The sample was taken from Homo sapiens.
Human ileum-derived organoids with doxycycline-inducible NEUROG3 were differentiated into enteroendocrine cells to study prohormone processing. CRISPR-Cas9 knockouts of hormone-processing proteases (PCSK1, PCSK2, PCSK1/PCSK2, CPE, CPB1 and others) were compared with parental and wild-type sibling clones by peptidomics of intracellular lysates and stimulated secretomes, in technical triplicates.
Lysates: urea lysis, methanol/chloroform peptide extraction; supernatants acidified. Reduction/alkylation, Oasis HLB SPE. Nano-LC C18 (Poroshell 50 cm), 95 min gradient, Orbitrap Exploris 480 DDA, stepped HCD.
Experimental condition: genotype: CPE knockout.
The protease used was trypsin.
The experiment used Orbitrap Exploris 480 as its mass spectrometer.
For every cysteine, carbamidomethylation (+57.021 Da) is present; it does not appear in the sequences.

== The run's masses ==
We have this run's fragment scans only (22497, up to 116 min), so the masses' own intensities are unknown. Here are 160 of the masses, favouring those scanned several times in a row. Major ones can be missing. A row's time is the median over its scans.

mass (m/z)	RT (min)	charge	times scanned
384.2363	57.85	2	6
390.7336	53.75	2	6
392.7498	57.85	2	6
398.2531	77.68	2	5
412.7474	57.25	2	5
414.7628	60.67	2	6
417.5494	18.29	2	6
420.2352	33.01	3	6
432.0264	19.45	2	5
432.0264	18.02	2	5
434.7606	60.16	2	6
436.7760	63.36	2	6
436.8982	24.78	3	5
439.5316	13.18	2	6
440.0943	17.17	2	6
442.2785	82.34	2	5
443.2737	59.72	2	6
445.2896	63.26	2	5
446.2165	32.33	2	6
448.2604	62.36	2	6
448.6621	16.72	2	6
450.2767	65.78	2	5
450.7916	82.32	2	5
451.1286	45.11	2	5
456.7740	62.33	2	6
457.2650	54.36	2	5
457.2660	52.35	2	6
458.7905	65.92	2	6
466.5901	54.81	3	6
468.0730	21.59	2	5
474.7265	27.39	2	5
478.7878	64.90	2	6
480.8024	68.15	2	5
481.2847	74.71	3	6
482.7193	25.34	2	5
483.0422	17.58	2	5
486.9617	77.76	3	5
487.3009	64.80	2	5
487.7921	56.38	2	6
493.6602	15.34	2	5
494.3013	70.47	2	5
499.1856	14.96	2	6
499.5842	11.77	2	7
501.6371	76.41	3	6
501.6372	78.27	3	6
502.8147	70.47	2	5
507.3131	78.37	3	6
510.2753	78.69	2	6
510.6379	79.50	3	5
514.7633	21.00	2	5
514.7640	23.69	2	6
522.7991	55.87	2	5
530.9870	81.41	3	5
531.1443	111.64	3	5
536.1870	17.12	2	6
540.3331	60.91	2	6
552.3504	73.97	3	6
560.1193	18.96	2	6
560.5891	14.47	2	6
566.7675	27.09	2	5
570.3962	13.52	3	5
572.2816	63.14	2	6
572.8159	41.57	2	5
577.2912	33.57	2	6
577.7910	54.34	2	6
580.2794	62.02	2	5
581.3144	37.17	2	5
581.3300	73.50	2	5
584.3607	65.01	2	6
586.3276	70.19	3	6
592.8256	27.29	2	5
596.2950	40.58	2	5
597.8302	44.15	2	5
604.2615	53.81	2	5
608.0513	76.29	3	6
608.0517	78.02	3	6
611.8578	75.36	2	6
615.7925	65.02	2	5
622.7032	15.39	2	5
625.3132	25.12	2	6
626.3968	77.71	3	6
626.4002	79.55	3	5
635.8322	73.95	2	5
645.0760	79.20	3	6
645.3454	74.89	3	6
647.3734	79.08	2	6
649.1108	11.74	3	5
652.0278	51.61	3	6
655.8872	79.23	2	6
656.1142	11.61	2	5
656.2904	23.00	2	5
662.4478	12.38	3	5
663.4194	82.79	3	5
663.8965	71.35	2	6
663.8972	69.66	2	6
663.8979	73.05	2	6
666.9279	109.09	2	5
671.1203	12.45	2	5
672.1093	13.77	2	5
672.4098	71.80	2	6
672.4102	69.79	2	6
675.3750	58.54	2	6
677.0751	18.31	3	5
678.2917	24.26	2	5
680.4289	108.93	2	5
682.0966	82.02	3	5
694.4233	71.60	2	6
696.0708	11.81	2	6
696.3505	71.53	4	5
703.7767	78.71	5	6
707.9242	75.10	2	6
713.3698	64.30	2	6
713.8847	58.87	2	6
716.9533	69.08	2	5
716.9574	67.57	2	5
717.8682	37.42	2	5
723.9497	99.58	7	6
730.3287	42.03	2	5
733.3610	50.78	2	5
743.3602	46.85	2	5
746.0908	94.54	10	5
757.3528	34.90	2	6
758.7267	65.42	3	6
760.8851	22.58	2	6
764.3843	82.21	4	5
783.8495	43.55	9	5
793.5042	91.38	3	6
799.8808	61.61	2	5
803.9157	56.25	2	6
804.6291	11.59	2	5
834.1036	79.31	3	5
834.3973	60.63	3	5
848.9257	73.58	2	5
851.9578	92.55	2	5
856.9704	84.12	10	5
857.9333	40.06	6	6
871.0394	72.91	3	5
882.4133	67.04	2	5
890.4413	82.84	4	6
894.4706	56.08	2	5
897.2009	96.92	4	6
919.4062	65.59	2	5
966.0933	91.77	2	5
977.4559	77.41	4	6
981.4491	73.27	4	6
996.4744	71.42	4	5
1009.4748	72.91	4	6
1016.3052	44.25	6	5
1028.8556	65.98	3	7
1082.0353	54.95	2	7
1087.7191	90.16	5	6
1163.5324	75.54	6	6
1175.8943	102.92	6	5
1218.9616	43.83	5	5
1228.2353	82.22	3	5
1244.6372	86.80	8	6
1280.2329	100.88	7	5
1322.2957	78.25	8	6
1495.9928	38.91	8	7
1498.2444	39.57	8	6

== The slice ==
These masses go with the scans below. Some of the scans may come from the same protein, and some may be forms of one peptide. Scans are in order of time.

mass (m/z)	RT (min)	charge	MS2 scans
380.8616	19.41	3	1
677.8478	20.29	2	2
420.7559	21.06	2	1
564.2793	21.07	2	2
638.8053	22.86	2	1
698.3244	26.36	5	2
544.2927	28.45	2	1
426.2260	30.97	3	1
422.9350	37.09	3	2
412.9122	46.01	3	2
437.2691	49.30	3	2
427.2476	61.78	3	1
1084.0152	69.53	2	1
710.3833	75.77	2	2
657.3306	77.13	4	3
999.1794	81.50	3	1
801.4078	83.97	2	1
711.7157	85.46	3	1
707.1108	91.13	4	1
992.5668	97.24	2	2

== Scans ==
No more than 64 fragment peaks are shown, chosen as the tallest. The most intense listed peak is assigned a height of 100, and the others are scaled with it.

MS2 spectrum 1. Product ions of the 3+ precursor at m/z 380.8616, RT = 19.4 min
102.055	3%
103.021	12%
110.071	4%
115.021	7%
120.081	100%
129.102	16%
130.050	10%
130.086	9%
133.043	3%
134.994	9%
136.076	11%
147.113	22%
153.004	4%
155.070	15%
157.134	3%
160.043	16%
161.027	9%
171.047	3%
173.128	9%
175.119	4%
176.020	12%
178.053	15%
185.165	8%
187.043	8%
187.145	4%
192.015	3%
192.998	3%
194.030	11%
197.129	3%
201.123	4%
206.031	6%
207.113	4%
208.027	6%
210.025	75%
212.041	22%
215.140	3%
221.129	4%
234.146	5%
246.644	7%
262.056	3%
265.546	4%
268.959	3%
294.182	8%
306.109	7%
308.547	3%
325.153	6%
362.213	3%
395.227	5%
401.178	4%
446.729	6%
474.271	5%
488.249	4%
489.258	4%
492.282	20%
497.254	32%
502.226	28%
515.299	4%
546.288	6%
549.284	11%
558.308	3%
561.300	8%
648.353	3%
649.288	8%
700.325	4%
Assignment: FTREDPTFK
P(correct): 0.99
Peak assignments:
- Imm-E, 102.055
- Imm-F, 120.081
- y1-H2O, 129.102
- y1-NH3, 130.086
- y1, 147.113
- a2, 221.129
- y4^2, 246.644
- y2, 294.182
- b5^2, 325.153
- y3, 395.227
- internal-RED, 401.178
- y7^2, 446.729
- y4-H2O, 474.271
- y8-H2O^2, 488.249
- y4, 492.282
- y8^2, 497.254
- internal-TRED, 502.226
- b5, 649.288

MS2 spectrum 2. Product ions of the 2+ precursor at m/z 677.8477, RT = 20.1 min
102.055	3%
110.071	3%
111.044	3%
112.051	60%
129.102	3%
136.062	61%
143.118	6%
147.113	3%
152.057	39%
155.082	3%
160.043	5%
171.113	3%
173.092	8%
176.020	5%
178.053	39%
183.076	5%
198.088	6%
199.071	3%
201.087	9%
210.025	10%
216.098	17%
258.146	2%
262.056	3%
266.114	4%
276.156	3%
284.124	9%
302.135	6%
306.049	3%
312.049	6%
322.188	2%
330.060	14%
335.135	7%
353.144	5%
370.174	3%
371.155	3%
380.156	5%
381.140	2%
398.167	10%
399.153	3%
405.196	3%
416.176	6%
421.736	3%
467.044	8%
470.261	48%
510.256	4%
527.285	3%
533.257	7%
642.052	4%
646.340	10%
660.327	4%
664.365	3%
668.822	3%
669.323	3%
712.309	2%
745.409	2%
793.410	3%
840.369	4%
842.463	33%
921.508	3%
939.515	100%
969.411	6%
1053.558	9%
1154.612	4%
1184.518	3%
Assignment: EATNPPVIQEEK
P(correct): 0.99
Peak assignments:
- a1, 102.055
- y1-H2O, 129.102
- y1, 147.113
- a2, 173.092
- b2-H2O, 183.076
- internal-TN-H2O, 198.088
- b2, 201.087
- internal-TN, 216.098
- y2-H2O, 258.146
- y2, 276.156
- b3-H2O, 284.124
- b3, 302.135
- b4-H2O, 398.167
- b4-NH3, 399.153
- y3, 405.196
- b4, 416.176
- y7^2, 421.736
- y8^2, 470.261
- y9^2, 527.285
- y4, 533.257
- y5, 646.340
- internal-PPVIQE, 664.365
- y6, 745.409
- y7, 842.463
- y8-H2O, 921.508
- y8, 939.515
- y9, 1053.558
- y10, 1154.612

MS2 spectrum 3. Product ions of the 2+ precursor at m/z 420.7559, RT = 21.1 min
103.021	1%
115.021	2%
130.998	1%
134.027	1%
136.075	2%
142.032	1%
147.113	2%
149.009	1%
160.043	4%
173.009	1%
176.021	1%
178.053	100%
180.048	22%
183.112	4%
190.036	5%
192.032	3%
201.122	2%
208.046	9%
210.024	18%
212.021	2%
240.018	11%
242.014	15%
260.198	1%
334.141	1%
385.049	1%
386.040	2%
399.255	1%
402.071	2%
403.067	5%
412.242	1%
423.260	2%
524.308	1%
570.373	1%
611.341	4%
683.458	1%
Assignment: [Carbamyl]-NLARVPK
P(correct): 0.40
Peak assignments:
- y1, 147.113
- prec-NH3^2, 412.242
- y5, 570.373
- y6, 683.458

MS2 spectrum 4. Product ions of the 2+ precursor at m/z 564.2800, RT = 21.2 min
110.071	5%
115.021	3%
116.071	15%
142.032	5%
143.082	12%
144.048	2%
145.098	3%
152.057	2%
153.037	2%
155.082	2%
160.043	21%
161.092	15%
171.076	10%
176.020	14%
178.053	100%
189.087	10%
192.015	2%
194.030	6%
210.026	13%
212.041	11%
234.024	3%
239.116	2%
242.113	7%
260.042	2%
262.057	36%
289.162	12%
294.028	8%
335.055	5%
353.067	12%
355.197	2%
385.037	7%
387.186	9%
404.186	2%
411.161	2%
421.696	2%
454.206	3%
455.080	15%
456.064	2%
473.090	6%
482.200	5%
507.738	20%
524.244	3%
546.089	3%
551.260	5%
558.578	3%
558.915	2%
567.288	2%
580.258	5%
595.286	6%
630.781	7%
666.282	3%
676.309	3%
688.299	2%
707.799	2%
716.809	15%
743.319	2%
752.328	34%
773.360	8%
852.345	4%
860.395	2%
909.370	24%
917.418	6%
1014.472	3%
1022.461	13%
Assignment: IPGSPPESMGR
P(correct): 0.90
Peak assignments:
- b4, 355.197
- y7^2, 387.186
- y8-H2O^2, 421.696
- y10^2, 507.738
- y6, 676.309
- y7, 773.360
- y8, 860.395
- y9, 917.418
- y10, 1014.472

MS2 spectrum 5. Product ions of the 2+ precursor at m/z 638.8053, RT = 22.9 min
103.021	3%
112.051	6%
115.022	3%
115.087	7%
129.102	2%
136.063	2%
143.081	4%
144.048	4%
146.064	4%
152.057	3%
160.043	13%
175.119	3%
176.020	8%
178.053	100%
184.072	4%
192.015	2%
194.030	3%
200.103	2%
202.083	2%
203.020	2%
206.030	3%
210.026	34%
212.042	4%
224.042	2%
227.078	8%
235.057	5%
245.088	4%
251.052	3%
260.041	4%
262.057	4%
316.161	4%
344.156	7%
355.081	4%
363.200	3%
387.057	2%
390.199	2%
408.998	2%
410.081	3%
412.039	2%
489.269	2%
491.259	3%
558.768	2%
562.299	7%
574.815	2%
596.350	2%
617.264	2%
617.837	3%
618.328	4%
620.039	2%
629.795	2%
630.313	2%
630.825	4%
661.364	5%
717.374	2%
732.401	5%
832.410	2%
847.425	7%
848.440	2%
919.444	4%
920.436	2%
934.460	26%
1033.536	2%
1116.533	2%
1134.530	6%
Assignment: [Carbamyl]-VGGTSDVEVNEK
P(correct): 0.40
Peak assignments:
- a1, 115.087
- y1-H2O, 129.102
- b1, 143.081
- b2, 200.103
- y3, 390.199
- y4, 489.269
- y11-H2O^2, 558.768
- prec-H2O^2, 629.795
- y6, 717.374
- y7, 832.410
- y8, 919.444
- y11-H2O, 1116.533
- y11, 1134.530

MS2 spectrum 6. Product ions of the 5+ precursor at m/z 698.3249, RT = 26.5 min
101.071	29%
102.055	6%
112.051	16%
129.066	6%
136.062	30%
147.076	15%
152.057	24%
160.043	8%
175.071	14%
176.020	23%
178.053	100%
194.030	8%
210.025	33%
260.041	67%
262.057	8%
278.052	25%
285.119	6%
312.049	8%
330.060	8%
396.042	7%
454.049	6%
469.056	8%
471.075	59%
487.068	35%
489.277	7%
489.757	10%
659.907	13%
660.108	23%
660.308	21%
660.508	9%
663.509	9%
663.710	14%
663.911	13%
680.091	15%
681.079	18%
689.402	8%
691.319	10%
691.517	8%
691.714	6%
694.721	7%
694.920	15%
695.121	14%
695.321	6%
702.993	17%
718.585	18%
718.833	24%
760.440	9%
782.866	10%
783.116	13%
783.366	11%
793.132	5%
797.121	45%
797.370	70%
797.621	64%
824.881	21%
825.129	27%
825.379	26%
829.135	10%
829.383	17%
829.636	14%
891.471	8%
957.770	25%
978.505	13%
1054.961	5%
Assignment: SSQGGSLPSEEKGHPQEESEESNVSMASLGEKR
P(correct): 0.90
Peak assignments:
- Imm-Q, 101.071
- Imm-E, 102.055
- a2, 147.076
- b2, 175.071
- b3-H2O, 285.119
- y4, 489.277
- y9^2, 489.757
- y31^5, 663.509
- y31^5 M+1, 663.710
- y31^5 M+2, 663.911
- y6, 689.402
- b14^2, 691.319
- prec-H2O^5, 694.721
- prec-NH3^5, 694.920
- prec-NH3^5 M+1, 695.121
- prec-NH3^5 M+2, 695.321
- y19^3, 702.993
- y7, 760.440
- b9-H2O, 783.366
- y8, 891.471
- y26^3, 957.770
- y9, 978.505

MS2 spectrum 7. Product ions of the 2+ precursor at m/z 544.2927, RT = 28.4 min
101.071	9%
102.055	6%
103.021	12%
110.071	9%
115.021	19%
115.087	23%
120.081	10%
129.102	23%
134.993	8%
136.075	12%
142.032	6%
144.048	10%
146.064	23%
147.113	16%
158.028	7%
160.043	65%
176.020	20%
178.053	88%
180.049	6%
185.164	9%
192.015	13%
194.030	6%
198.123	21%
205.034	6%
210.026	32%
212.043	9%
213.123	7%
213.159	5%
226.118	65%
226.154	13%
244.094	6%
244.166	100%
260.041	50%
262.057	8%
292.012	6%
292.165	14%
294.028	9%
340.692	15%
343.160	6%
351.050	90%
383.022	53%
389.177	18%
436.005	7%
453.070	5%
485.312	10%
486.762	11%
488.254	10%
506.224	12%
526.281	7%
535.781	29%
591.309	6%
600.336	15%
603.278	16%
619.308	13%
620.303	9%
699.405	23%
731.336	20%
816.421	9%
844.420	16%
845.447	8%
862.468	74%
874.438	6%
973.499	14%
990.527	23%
Assignment: PQYVDQIPK
P(correct): 0.99
Peak assignments:
- Imm-Q, 101.071
- y1-H2O, 129.102
- Imm-Y, 136.075
- y1, 147.113
- a2, 198.123
- b2, 226.118
- y2-H2O, 226.154
- y2, 244.166
- internal-VDQ, 343.160
- y4, 485.312
- y8-H2O^2, 486.762
- b4, 488.254
- internal-QYVD, 506.224
- prec-NH3^2, 535.781
- y5, 600.336
- b5, 603.278
- y6, 699.405
- b6, 731.336
- a7, 816.421
- b7, 844.420
- y7-NH3, 845.447
- y7, 862.468
- y8-NH3, 973.499
- y8, 990.527

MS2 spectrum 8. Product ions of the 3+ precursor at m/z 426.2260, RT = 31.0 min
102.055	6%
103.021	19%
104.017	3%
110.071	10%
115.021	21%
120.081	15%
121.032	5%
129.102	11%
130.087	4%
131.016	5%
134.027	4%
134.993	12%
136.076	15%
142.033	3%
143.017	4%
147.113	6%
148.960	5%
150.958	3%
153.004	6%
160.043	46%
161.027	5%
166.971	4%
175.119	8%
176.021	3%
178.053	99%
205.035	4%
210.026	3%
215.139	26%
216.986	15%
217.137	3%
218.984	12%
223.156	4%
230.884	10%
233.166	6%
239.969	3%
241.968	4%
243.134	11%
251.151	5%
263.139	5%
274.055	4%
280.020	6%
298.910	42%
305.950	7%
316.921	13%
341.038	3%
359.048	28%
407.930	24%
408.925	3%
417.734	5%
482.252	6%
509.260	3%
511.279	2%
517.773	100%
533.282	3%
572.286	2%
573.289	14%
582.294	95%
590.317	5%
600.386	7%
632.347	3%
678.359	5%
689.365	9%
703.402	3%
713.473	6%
Assignment: LEAERFENLR
P(correct): 0.99
Peak assignments:
- Imm-E, 102.055
- Imm-F, 120.081
- y1, 175.119
- a2, 215.139
- b2, 243.134
- y6^2, 417.734
- y7^2, 482.252
- y8-NH3^2, 509.260
- y8^2, 517.773
- y9-H2O^2, 573.289
- y9^2, 582.294
- y5, 678.359

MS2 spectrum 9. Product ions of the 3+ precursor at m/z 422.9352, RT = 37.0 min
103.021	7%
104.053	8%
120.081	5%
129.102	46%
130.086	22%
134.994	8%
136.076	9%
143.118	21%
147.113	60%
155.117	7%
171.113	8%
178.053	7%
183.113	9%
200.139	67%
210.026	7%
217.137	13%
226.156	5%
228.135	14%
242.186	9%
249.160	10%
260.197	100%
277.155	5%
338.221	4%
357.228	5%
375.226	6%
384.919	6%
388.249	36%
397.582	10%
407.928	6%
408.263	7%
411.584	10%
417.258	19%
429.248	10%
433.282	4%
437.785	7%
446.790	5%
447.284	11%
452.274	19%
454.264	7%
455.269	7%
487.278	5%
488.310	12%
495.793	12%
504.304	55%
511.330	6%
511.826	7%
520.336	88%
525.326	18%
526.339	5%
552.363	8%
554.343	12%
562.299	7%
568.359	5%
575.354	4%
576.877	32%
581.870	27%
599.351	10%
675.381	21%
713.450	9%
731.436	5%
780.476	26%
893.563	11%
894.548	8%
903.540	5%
Assignment: NLARVPKLDLK
P(correct): 0.99
Peak assignments:
- y1-H2O, 129.102
- y1-NH3, 130.086
- y1, 147.113
- a2, 200.139
- internal-PK, 226.156
- b2, 228.135
- y2-H2O, 242.186
- y2, 260.197
- y6^2, 357.228
- y3, 375.226
- y10^3, 384.919
- prec-NH3^3, 417.258
- b8-H2O^2, 437.785
- b8^2, 446.790
- internal-PKLD, 454.264
- b4, 455.269
- y4, 488.310
- b9-NH3^2, 495.793
- b9^2, 504.304
- y9-H2O^2, 511.330
- y9-NH3^2, 511.826
- y9^2, 520.336
- b5, 554.343
- y10-NH3^2, 568.359
- y10^2, 576.877
- y6, 713.450

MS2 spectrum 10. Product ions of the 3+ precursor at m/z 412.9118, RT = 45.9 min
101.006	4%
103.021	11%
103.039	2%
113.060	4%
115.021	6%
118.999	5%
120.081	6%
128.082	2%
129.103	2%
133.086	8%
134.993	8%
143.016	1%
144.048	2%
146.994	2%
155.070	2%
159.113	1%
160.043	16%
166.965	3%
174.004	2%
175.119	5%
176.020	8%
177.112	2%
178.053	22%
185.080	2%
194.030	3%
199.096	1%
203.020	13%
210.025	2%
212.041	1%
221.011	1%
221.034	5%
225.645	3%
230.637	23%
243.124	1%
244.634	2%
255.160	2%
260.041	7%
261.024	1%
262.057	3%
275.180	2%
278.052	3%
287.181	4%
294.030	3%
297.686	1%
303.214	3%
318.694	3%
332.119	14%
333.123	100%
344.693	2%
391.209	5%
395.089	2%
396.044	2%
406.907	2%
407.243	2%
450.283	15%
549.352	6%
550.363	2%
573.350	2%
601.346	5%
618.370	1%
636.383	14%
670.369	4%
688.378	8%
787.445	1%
Assignment: FLLEGQVFRK
P(correct): 0.80
Peak assignments:
- Imm-F, 120.081
- y1-H2O, 129.103
- y3^2, 225.645
- y4^2, 275.180
- y2, 303.214
- prec-H2O^3, 406.907
- prec-H2O^3 M+1, 407.243
- y3, 450.283
- y4, 549.352

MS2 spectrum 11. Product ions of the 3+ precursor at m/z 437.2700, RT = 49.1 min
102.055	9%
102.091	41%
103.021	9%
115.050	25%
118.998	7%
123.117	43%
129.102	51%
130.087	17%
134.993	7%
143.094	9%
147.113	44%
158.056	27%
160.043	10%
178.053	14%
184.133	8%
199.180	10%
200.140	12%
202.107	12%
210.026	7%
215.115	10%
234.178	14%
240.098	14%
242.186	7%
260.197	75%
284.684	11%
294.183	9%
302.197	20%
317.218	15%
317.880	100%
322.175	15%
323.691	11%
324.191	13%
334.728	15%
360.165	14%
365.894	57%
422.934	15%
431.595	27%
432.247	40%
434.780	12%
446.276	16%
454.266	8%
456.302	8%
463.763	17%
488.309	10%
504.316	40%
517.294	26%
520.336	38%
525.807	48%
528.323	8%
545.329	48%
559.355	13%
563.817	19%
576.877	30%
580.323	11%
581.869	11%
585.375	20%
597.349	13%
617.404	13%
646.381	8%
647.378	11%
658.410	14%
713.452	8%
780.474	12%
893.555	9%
Relative to scan 9, this peptide measures about 43.00 Da heavier. Shared peaks include that scan's y1, y2, y4, y6, y9^2 and y10^2. Shifted by that mass, divided by the ion's charge: scan 9's b5 to 597.349, b9^2 to 525.807.
Assignment: [Carbamyl]-NLARVPKLDLK
P(correct): 0.85
Peak assignments:
- y1-H2O, 129.102
- y1-NH3, 130.087
- y1, 147.113
- b1, 158.056
- y2-H2O, 242.186
- y2, 260.197
- prec-NH3^3, 431.595
- internal-PKLD, 454.266
- y4, 488.309
- b9-NH3^2, 517.294
- y9^2, 520.336
- b9^2, 525.807
- y10^2, 576.877
- b5-NH3, 580.323
- b5, 597.349
- y6, 713.452

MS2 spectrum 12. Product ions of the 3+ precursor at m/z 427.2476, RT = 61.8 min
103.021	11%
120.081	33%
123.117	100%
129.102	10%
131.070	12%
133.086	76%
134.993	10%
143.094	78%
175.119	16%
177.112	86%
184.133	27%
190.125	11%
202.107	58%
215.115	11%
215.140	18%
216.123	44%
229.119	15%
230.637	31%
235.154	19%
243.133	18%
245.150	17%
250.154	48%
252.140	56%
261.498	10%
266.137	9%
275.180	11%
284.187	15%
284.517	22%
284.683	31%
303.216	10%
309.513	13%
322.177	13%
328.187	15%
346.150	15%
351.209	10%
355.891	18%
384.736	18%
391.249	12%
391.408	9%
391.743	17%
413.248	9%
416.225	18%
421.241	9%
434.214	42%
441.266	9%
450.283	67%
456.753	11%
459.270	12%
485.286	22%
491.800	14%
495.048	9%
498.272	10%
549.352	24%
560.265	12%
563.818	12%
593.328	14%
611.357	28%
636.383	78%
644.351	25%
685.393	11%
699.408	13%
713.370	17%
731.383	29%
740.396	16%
Assignment: unidentified

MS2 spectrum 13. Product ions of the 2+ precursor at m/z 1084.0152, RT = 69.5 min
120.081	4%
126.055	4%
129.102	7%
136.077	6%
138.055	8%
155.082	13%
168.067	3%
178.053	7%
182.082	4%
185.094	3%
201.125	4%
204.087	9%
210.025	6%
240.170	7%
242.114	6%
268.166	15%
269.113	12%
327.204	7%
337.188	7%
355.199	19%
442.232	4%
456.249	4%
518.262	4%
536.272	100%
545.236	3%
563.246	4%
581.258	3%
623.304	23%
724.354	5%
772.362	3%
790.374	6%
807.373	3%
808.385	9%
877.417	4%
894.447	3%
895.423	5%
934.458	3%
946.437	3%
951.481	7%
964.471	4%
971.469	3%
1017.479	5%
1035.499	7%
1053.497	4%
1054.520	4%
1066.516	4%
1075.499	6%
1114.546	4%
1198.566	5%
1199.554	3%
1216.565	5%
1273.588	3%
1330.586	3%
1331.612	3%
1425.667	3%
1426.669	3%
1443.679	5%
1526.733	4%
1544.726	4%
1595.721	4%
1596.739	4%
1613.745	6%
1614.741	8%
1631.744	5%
Assignment: TTSGYAGGLSSAYGGLTSPGLSY
P(correct): 0.99
Peak assignments:
- Imm-Y, 136.077
- internal-PG, 155.082
- y1, 182.082
- b2-H2O, 185.094
- internal-LS, 201.125
- internal-SPG, 242.114
- internal-PGL, 268.166
- y2, 269.113
- internal-SPGL, 355.199
- y5-H2O, 518.262
- y5, 536.272
- b6-H2O, 563.246
- b6, 581.258
- y6, 623.304
- y7, 724.354
- b9-H2O, 790.374
- b9, 808.385
- b10-H2O, 877.417
- b10, 895.423
- y10, 951.481
- b12, 1053.497
- prec-NH3^2, 1075.499
- y11, 1114.546
- b15, 1330.586
- b16-H2O, 1425.667
- b16-H2O M+1, 1426.669
- b16, 1443.679
- b17, 1544.726
- b18-H2O, 1613.745
- b18-H2O M+1, 1614.741
- b18, 1631.744

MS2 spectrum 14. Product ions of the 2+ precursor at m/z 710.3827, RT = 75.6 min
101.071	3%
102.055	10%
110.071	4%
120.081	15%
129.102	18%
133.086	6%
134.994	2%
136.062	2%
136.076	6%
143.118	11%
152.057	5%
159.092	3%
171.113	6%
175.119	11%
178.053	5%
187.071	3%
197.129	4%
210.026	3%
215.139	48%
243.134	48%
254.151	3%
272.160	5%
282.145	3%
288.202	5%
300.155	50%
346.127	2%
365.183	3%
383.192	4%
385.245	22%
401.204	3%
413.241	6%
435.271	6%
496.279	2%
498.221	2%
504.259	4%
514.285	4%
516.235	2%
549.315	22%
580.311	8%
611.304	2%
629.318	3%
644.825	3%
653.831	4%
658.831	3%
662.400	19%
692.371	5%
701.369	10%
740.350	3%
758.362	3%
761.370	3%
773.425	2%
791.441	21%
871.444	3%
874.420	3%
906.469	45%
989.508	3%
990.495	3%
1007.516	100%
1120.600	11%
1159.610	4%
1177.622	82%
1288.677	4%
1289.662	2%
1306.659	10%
Assignment: LEGLTDEINFLR
P(correct): 0.99
Peak assignments:
- Imm-E, 102.055
- Imm-F, 120.081
- internal-GL-CO, 143.118
- internal-GL, 171.113
- y1, 175.119
- internal-EG, 187.071
- a2, 215.139
- b2, 243.134
- a3, 272.160
- b3-H2O, 282.145
- y2, 288.202
- b3, 300.155
- internal-TDE, 346.127
- a4, 385.245
- internal-EGLT, 401.204
- b4, 413.241
- y3, 435.271
- b5-H2O, 496.279
- y8^2, 504.259
- b5, 514.285
- y4, 549.315
- y10-H2O^2, 580.311
- b6-H2O, 611.304
- b6, 629.318
- y11-H2O^2, 644.825
- y11^2, 653.831
- y5, 662.400
- prec-H2O^2, 701.369
- b7-H2O, 740.350
- b7, 758.362
- y6-H2O, 773.425
- y6, 791.441
- b8, 871.444
- y7, 906.469
- y8-H2O, 989.508
- y8-NH3, 990.495
- y8, 1007.516
- y9, 1120.600
- y10-H2O, 1159.610
- y10, 1177.622
- y11, 1306.659

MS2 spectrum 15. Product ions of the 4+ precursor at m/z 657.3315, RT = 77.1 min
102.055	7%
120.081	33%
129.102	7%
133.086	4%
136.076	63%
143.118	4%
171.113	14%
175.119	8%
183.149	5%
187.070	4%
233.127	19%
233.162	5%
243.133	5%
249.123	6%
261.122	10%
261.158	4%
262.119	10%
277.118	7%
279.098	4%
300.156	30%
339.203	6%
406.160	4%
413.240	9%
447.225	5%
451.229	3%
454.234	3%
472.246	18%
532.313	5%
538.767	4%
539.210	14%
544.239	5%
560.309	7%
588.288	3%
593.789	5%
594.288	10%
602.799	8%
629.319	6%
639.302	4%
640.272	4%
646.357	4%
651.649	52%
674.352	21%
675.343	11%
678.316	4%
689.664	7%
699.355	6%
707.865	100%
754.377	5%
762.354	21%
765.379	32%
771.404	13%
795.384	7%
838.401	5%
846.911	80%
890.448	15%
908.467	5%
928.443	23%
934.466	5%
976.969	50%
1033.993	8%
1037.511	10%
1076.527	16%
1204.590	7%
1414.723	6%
Assignment: LGELFNPYYDPLQWKSSHFER
P(correct): 0.99
Peak assignments:
- Imm-E, 102.055
- Imm-F, 120.081
- Imm-Y, 136.076
- a2, 143.118
- b2, 171.113
- y1, 175.119
- internal-GE, 187.070
- internal-PY-CO, 233.127
- internal-EL, 243.133
- internal-FE-CO, 249.123
- internal-PY, 261.122
- internal-LF, 261.158
- internal-FN, 262.119
- internal-FE, 277.118
- internal-YD, 279.098
- b3, 300.156
- internal-PLQ, 339.203
- b4, 413.240
- internal-GELF, 447.225
- y3, 451.229
- y11^3, 472.246
- a5, 532.313
- y8^2, 538.767
- b5, 560.309
- y4, 588.288
- y9-H2O^2, 593.789
- y9-NH3^2, 594.288
- y9^2, 602.799
- a6, 646.357
- y15^3, 651.649
- b6, 674.352
- y16^3, 689.664
- y11-NH3^2, 699.355
- y11^2, 707.865
- b7-NH3, 754.377
- y6, 762.354
- y12^2, 765.379
- b7, 771.404
- y20^3, 838.401
- y13^2, 846.911
- y7, 890.448
- y14^2, 928.443
- b8, 934.466
- y15^2, 976.969
- y16^2, 1033.993
- y8, 1076.527
- y9, 1204.590
- y11, 1414.723

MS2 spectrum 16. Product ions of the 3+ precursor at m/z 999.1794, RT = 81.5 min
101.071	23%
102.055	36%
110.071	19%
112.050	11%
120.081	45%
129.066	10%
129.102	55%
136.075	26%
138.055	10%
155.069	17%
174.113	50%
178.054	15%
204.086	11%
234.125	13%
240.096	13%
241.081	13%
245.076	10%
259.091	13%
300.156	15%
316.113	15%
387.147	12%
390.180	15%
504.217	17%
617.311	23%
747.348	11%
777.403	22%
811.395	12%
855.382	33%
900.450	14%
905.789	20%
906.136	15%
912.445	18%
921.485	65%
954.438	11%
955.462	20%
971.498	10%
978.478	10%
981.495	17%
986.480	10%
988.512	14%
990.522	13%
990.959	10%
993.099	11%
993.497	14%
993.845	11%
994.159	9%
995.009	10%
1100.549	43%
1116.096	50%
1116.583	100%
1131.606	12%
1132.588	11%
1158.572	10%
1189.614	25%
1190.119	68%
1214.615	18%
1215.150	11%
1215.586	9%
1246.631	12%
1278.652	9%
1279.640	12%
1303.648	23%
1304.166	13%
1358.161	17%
Assignment: NFQNIFPPSATLHLSN[Deamidated]IPPSVSEEDLK
P(correct): 0.35
Competing matches: NFQNIFPPSATLHLSNIPPSVSEEDLK picked at isotope +1 - 0.10
A deamidated peptide is hard to tell from a heavier isotope of the unmodified one.
Peak assignments (first sequence):
- Imm-Q, 101.071
- Imm-E, 102.055
- Imm-H, 110.071
- Imm-F, 120.081
- y1-H2O, 129.102
- a2, 234.125
- b3, 390.180
- b4, 504.217
- b5, 617.311
- b6-NH3, 747.348
- y9-NH3, 986.480
- b18-NH3^2, 988.512
- prec-NH3^3, 993.497
- y10, 1100.549
- y21^2, 1116.583
- y22^2, 1190.119
- b23^2, 1246.631
- y24^2, 1303.648

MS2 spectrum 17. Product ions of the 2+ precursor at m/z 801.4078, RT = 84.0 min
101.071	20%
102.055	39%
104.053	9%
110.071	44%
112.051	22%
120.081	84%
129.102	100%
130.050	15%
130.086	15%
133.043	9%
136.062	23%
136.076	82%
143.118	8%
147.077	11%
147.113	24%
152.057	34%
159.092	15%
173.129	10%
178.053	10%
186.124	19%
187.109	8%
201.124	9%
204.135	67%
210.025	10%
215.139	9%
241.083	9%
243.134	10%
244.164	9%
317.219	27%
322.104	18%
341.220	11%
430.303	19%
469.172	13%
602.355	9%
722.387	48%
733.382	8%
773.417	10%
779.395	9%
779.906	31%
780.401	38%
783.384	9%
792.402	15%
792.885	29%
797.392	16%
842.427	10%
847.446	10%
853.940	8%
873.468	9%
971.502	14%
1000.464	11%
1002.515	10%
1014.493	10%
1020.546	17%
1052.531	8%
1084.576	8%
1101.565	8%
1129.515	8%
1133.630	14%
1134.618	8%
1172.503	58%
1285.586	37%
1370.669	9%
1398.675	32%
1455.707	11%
Assignment: [Carbamyl]-DYFLFRDGDILGK
P(correct): 0.80
Peak assignments:
- Imm-F, 120.081
- y1-H2O, 129.102
- y1-NH3, 130.086
- Imm-Y, 136.076
- y1, 147.113
- y2-H2O, 186.124
- y2-NH3, 187.109
- y2, 204.135
- y3, 317.219
- b2, 322.104
- y4, 430.303
- b3, 469.172
- y6, 602.355
- y12^2, 722.387
- prec-H2O^2, 792.402
- prec-NH3^2, 792.885
- b7, 1000.464
- y9, 1020.546
- y10, 1133.630
- b9, 1172.503
- b10, 1285.586
- a11, 1370.669
- b11, 1398.675
- b12, 1455.707

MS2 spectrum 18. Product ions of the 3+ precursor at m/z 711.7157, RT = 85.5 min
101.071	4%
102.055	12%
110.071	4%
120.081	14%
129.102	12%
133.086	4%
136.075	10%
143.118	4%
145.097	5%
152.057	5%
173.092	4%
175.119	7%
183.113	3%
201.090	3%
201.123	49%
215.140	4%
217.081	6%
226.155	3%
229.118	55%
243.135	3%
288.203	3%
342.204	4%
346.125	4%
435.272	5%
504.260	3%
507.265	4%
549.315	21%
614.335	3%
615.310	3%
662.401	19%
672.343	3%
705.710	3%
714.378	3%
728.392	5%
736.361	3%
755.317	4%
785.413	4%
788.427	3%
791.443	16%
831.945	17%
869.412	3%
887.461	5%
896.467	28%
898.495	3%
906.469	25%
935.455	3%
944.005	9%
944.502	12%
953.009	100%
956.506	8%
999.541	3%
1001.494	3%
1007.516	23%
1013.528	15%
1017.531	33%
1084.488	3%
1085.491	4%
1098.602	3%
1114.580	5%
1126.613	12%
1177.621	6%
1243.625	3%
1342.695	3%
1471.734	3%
Against scan 14, the neutral mass is about 713.37 Da heavier. Shared peaks include scan 14's y3, y4, y5, y6, y7, y8, y8^2 and y10. Moved by the same mass: scan 14's b2 to 956.506 (b8 here), b3 to 1013.528 (b9 here), b4 to 1126.613 (b10 here), b6 to 1342.695 (b12 here), b7 to 1471.734 (b13 here).
Assignment: VELESRLEGLTDEINFLR
P(correct): 0.99
Peak assignments:
- Imm-E, 102.055
- Imm-F, 120.081
- y1, 175.119
- a2, 201.123
- internal-LT, 215.140
- internal-ES, 217.081
- b2, 229.118
- internal-EL, 243.135
- y2, 288.203
- b3, 342.204
- internal-TDE, 346.125
- y3, 435.272
- y8^2, 504.260
- b9^2, 507.265
- y4, 549.315
- b11^2, 614.335
- y5, 662.401
- prec-H2O^3, 705.710
- b6, 714.378
- b13^2, 736.361
- y13^2, 788.427
- y6, 791.443
- y14^2, 831.945
- y15-H2O^2, 887.461
- y15^2, 896.467
- y7, 906.469
- y16-H2O^2, 944.005
- y16-NH3^2, 944.502
- y16^2, 953.009
- b8, 956.506
- y8, 1007.516
- b9, 1013.528
- y17^2, 1017.531
- b10, 1126.613
- y10, 1177.621
- b12, 1342.695
- b13, 1471.734

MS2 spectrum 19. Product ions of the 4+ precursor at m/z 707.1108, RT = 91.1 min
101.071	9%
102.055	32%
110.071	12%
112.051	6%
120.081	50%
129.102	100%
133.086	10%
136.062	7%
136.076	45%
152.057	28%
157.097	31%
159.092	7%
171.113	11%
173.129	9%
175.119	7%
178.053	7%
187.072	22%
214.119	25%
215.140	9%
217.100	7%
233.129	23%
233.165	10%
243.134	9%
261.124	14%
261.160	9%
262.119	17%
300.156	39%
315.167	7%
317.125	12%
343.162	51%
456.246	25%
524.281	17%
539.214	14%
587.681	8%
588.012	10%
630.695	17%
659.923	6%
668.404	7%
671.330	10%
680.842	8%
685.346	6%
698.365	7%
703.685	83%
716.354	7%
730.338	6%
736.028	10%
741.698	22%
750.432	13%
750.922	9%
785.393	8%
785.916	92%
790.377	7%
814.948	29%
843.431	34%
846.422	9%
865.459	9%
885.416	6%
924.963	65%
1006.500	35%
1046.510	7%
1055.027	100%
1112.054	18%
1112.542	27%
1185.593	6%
Assignment: [Carbamyl]-LGELFNPYYDPLQWKSSHFERR
P(correct): 0.90
Peak assignments:
- Imm-Q, 101.071
- Imm-E, 102.055
- Imm-H, 110.071
- Imm-F, 120.081
- a1, 129.102
- Imm-Y, 136.076
- b1, 157.097
- Imm-W, 159.092
- y1, 175.119
- internal-GE, 187.072
- b2, 214.119
- internal-EL-CO, 215.140
- internal-PY-CO, 233.129
- internal-LF-CO, 233.165
- internal-EL, 243.134
- internal-PY, 261.124
- internal-LF, 261.160
- internal-FN, 262.119
- internal-GEL, 300.156
- a3, 315.167
- b3, 343.162
- b4, 456.246
- y12^3, 524.281
- internal-PYYD, 539.214
- y15^3, 671.330
- y10^2, 680.842
- y16^3, 703.685
- y17^3, 741.698
- y12^2, 785.916
- y13^2, 843.431
- y14^2, 924.963
- y15^2, 1006.500
- y16-NH3^2, 1046.510
- y16^2, 1055.027

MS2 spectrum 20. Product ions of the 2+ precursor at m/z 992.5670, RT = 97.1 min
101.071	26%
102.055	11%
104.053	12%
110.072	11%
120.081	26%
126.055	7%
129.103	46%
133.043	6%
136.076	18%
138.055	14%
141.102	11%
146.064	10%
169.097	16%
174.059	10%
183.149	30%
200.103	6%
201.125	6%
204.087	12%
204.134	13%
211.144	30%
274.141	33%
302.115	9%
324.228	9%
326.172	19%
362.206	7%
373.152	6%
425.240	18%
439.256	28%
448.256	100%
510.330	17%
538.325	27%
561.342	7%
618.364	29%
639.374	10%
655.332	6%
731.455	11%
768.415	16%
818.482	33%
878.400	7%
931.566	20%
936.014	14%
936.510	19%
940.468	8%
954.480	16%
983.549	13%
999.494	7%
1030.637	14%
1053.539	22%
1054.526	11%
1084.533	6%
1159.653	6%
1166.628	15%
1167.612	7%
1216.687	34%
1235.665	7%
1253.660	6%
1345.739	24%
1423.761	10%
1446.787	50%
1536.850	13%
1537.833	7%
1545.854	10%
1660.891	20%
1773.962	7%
Assignment: LPIDVTEGEVISLGLPFGK
P(correct): 0.90
Peak assignments:
- Imm-E, 102.055
- Imm-F, 120.081
- y1-H2O, 129.103
- a2, 183.149
- internal-VT, 201.125
- y2, 204.134
- b2, 211.144
- b3, 324.228
- internal-PID, 326.172
- internal-PIDV, 425.240
- b4, 439.256
- y4, 448.256
- a5, 510.330
- b5, 538.325
- y5, 561.342
- y6, 618.364
- b6, 639.374
- internal-PIDVTE, 655.332
- y7, 731.455
- b7, 768.415
- y8, 818.482
- y9, 931.566
- y18^2, 936.014
- y18^2 M+1, 936.510
- b9, 954.480
- prec-H2O^2, 983.549
- y10, 1030.637
- b10, 1053.539
- y11, 1159.653
- b11, 1166.628
- y12, 1216.687
- b12-H2O, 1235.665
- b12, 1253.660
- y13, 1345.739
- b14, 1423.761
- y14, 1446.787
- b15, 1536.850
- y15, 1545.854
- y16, 1660.891
- y17, 1773.962

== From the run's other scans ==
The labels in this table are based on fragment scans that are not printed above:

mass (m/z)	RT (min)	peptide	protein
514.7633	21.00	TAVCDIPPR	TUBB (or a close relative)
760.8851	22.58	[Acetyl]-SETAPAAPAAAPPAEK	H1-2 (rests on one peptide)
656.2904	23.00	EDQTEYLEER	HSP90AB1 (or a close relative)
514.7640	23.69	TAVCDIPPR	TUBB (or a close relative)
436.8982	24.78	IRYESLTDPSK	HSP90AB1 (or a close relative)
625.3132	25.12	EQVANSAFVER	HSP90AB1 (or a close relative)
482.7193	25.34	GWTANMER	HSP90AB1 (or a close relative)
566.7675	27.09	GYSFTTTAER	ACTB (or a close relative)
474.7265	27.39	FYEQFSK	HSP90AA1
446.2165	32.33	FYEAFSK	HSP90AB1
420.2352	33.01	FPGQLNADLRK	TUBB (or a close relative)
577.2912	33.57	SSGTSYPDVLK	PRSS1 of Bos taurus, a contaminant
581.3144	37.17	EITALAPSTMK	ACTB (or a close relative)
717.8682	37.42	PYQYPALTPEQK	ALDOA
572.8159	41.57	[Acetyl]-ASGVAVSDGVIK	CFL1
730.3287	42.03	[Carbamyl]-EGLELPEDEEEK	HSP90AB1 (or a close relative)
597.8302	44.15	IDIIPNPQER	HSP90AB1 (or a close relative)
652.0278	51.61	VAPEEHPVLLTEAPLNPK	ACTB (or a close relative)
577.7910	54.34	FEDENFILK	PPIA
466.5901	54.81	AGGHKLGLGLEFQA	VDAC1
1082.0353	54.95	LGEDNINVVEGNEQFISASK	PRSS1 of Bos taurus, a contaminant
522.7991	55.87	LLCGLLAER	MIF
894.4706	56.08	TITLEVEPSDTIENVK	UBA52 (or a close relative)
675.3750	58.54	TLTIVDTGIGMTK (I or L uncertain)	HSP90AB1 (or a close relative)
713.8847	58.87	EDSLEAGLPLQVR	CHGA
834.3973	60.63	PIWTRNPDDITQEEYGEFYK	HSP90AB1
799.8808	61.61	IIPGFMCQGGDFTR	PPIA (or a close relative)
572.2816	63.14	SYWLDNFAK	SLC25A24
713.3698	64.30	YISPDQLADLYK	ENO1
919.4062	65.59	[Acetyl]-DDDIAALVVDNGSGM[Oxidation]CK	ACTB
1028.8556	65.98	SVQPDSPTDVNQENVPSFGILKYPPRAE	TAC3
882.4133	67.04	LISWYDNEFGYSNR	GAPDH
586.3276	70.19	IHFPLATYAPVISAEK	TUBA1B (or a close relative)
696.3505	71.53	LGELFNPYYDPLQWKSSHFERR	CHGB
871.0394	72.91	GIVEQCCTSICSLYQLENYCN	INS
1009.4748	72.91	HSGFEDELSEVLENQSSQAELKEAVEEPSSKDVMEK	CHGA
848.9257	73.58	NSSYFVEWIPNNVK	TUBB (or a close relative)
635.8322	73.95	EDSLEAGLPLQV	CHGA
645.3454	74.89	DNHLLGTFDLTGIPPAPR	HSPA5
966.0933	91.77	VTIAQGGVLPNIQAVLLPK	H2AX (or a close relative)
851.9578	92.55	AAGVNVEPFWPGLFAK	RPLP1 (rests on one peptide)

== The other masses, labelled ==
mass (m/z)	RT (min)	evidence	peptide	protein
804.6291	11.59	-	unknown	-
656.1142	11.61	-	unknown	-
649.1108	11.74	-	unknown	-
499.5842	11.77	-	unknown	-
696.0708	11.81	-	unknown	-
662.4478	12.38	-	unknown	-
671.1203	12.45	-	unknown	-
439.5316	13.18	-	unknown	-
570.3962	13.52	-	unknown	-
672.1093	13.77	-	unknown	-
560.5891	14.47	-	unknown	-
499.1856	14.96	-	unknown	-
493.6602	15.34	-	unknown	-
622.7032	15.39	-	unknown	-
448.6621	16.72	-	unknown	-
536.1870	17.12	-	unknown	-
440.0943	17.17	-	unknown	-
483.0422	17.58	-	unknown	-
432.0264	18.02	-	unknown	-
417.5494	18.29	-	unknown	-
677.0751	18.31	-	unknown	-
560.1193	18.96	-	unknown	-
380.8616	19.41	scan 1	FTREDPTFK	GFM1
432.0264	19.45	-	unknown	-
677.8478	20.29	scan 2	EATNPPVIQEEK	PDIA3
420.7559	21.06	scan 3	[Carbamyl]-NLARVPK (only a guess)	CHGB, if the peptide is right
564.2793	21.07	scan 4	IPGSPPESMGR	GDI2
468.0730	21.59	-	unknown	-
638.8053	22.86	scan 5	[Carbamyl]-VGGTSDVEVNEK (only a guess)	HSPD1, if the peptide is right
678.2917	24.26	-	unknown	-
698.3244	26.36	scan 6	SSQGGSLPSEEKGHPQEESEESNVSMASLGEKR	CHGB
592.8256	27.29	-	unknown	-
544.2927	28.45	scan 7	PQYVDQIPK	ABCE1
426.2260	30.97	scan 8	LEAERFENLR	SARS1
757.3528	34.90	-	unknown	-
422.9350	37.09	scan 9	NLARVPKLDLK	CHGB
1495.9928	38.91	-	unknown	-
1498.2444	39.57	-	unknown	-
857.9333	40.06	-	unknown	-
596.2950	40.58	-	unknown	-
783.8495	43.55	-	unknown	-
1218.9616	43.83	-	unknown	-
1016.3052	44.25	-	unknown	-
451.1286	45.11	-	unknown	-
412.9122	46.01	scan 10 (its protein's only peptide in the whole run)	FLLEGQVFRK (uncertain)	DHX37, if the peptide is right (rests on one peptide)
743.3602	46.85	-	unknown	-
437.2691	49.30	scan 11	[Carbamyl]-NLARVPKLDLK	CHGB
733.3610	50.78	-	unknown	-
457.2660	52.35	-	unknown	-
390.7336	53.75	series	likely a PEG-type polymer or detergent, in a series with steps of C2H4O	-
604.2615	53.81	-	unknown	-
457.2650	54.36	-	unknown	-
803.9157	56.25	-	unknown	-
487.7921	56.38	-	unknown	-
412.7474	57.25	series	likely a PEG-type polymer or detergent, in a series with steps of C2H4O	-
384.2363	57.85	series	likely a PEG-type polymer or detergent, in a series with steps of C2H4O	-
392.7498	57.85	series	likely a PEG-type polymer or detergent, in a series with steps of C2H4O	-
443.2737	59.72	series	likely a PEG-type polymer or detergent, in a series with steps of C2H4O	-
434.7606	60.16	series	likely a PEG-type polymer or detergent, in a series with steps of C2H4O	-
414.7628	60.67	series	likely a PEG-type polymer or detergent, in a series with steps of C2H4O	-
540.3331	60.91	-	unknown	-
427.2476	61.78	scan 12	unknown	-
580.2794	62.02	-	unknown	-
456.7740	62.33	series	likely a PEG-type polymer or detergent, in a series with steps of C2H4O	-
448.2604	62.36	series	likely a PEG-type polymer or detergent, in a series with steps of C2H4O	-
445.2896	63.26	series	likely a PEG-type polymer or detergent, in a series with steps of C2H4O	-
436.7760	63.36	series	likely a PEG-type polymer or detergent, in a series with steps of C2H4O	-
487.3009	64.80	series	likely a PEG-type polymer or detergent, in a series with steps of C2H4O	-
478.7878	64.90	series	likely a PEG-type polymer or detergent, in a series with steps of C2H4O	-
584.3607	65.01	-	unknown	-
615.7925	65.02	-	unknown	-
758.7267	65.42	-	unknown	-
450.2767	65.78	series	likely a PEG-type polymer or detergent, in a series with steps of C2H4O	-
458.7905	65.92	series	likely a PEG-type polymer or detergent, in a series with steps of C2H4O	-
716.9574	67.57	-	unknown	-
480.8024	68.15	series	likely a PEG-type polymer or detergent, in a series with steps of C2H4O	-
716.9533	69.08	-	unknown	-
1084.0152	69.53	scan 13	TTSGYAGGLSSAYGGLTSPGLSY	KRT8 (or a close relative)
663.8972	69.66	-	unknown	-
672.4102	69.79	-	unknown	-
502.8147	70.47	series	likely a PEG-type polymer or detergent, in a series with steps of C2H4O	-
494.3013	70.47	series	likely a PEG-type polymer or detergent, in a series with steps of C2H4O	-
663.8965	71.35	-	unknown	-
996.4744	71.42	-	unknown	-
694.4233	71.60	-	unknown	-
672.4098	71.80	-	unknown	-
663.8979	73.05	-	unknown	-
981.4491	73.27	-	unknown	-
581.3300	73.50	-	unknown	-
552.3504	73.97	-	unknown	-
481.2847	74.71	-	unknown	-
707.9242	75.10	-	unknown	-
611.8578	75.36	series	likely a PEG-type polymer or detergent, in a series with steps of C2H4O	-
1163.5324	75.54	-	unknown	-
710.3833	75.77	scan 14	LEGLTDEINFLR	KRT8 (or a close relative)
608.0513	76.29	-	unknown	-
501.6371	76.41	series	likely a PEG-type polymer or detergent, in a series with steps of C2H4O	-
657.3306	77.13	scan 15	LGELFNPYYDPLQWKSSHFER	CHGB
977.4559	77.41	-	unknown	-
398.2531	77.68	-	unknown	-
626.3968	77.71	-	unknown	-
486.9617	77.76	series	likely a PEG-type polymer or detergent, in a series with steps of C2H4O	-
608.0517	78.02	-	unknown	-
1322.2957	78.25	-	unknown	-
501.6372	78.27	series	likely a PEG-type polymer or detergent, in a series with steps of C2H4O	-
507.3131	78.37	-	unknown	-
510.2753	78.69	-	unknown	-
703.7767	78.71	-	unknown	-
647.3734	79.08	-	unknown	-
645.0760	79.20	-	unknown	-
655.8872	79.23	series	likely a PEG-type polymer or detergent, in a series with steps of C2H4O	-
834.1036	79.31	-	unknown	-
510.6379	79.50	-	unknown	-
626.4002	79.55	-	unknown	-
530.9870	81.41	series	likely a PEG-type polymer or detergent, in a series with steps of C2H4O	-
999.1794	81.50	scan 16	NFQNIFPPSATLHLSN[Deamidated]IPPSVSEEDLK (only a guess)	PTBP1, if the peptide is right
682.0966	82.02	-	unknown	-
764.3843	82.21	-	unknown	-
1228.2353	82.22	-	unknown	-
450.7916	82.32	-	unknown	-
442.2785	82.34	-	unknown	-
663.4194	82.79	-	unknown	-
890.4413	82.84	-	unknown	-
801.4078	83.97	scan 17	[Carbamyl]-DYFLFRDGDILGK (uncertain)	HSPE1, if the peptide is right
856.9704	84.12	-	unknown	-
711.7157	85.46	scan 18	VELESRLEGLTDEINFLR	KRT8 (or a close relative)
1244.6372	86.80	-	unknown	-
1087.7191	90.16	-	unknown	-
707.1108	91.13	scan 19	[Carbamyl]-LGELFNPYYDPLQWKSSHFERR	CHGB
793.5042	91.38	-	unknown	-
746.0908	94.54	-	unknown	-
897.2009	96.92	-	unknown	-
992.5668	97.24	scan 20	LPIDVTEGEVISLGLPFGK	PTBP1
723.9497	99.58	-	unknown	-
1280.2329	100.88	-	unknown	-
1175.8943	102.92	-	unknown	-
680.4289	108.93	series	likely a PEG-type polymer or detergent, in a series with steps of C2H4O	-
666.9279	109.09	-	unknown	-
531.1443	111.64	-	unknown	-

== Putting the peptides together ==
- Scans 6, 9, 11, 15 and 19: 4 peptides of Secretogranin-1 (CHGB, P05060). These scans cover residues 293-325, 518-539 and 588-598 of its 677 residues. Scan 3 may belong here too.
- Scans 13, 14 and 18: 3 peptides of Keratin, type II cytoskeletal 8 (KRT8, P05787). These scans cover residues 208-225 and 415-437 of its 483 residues.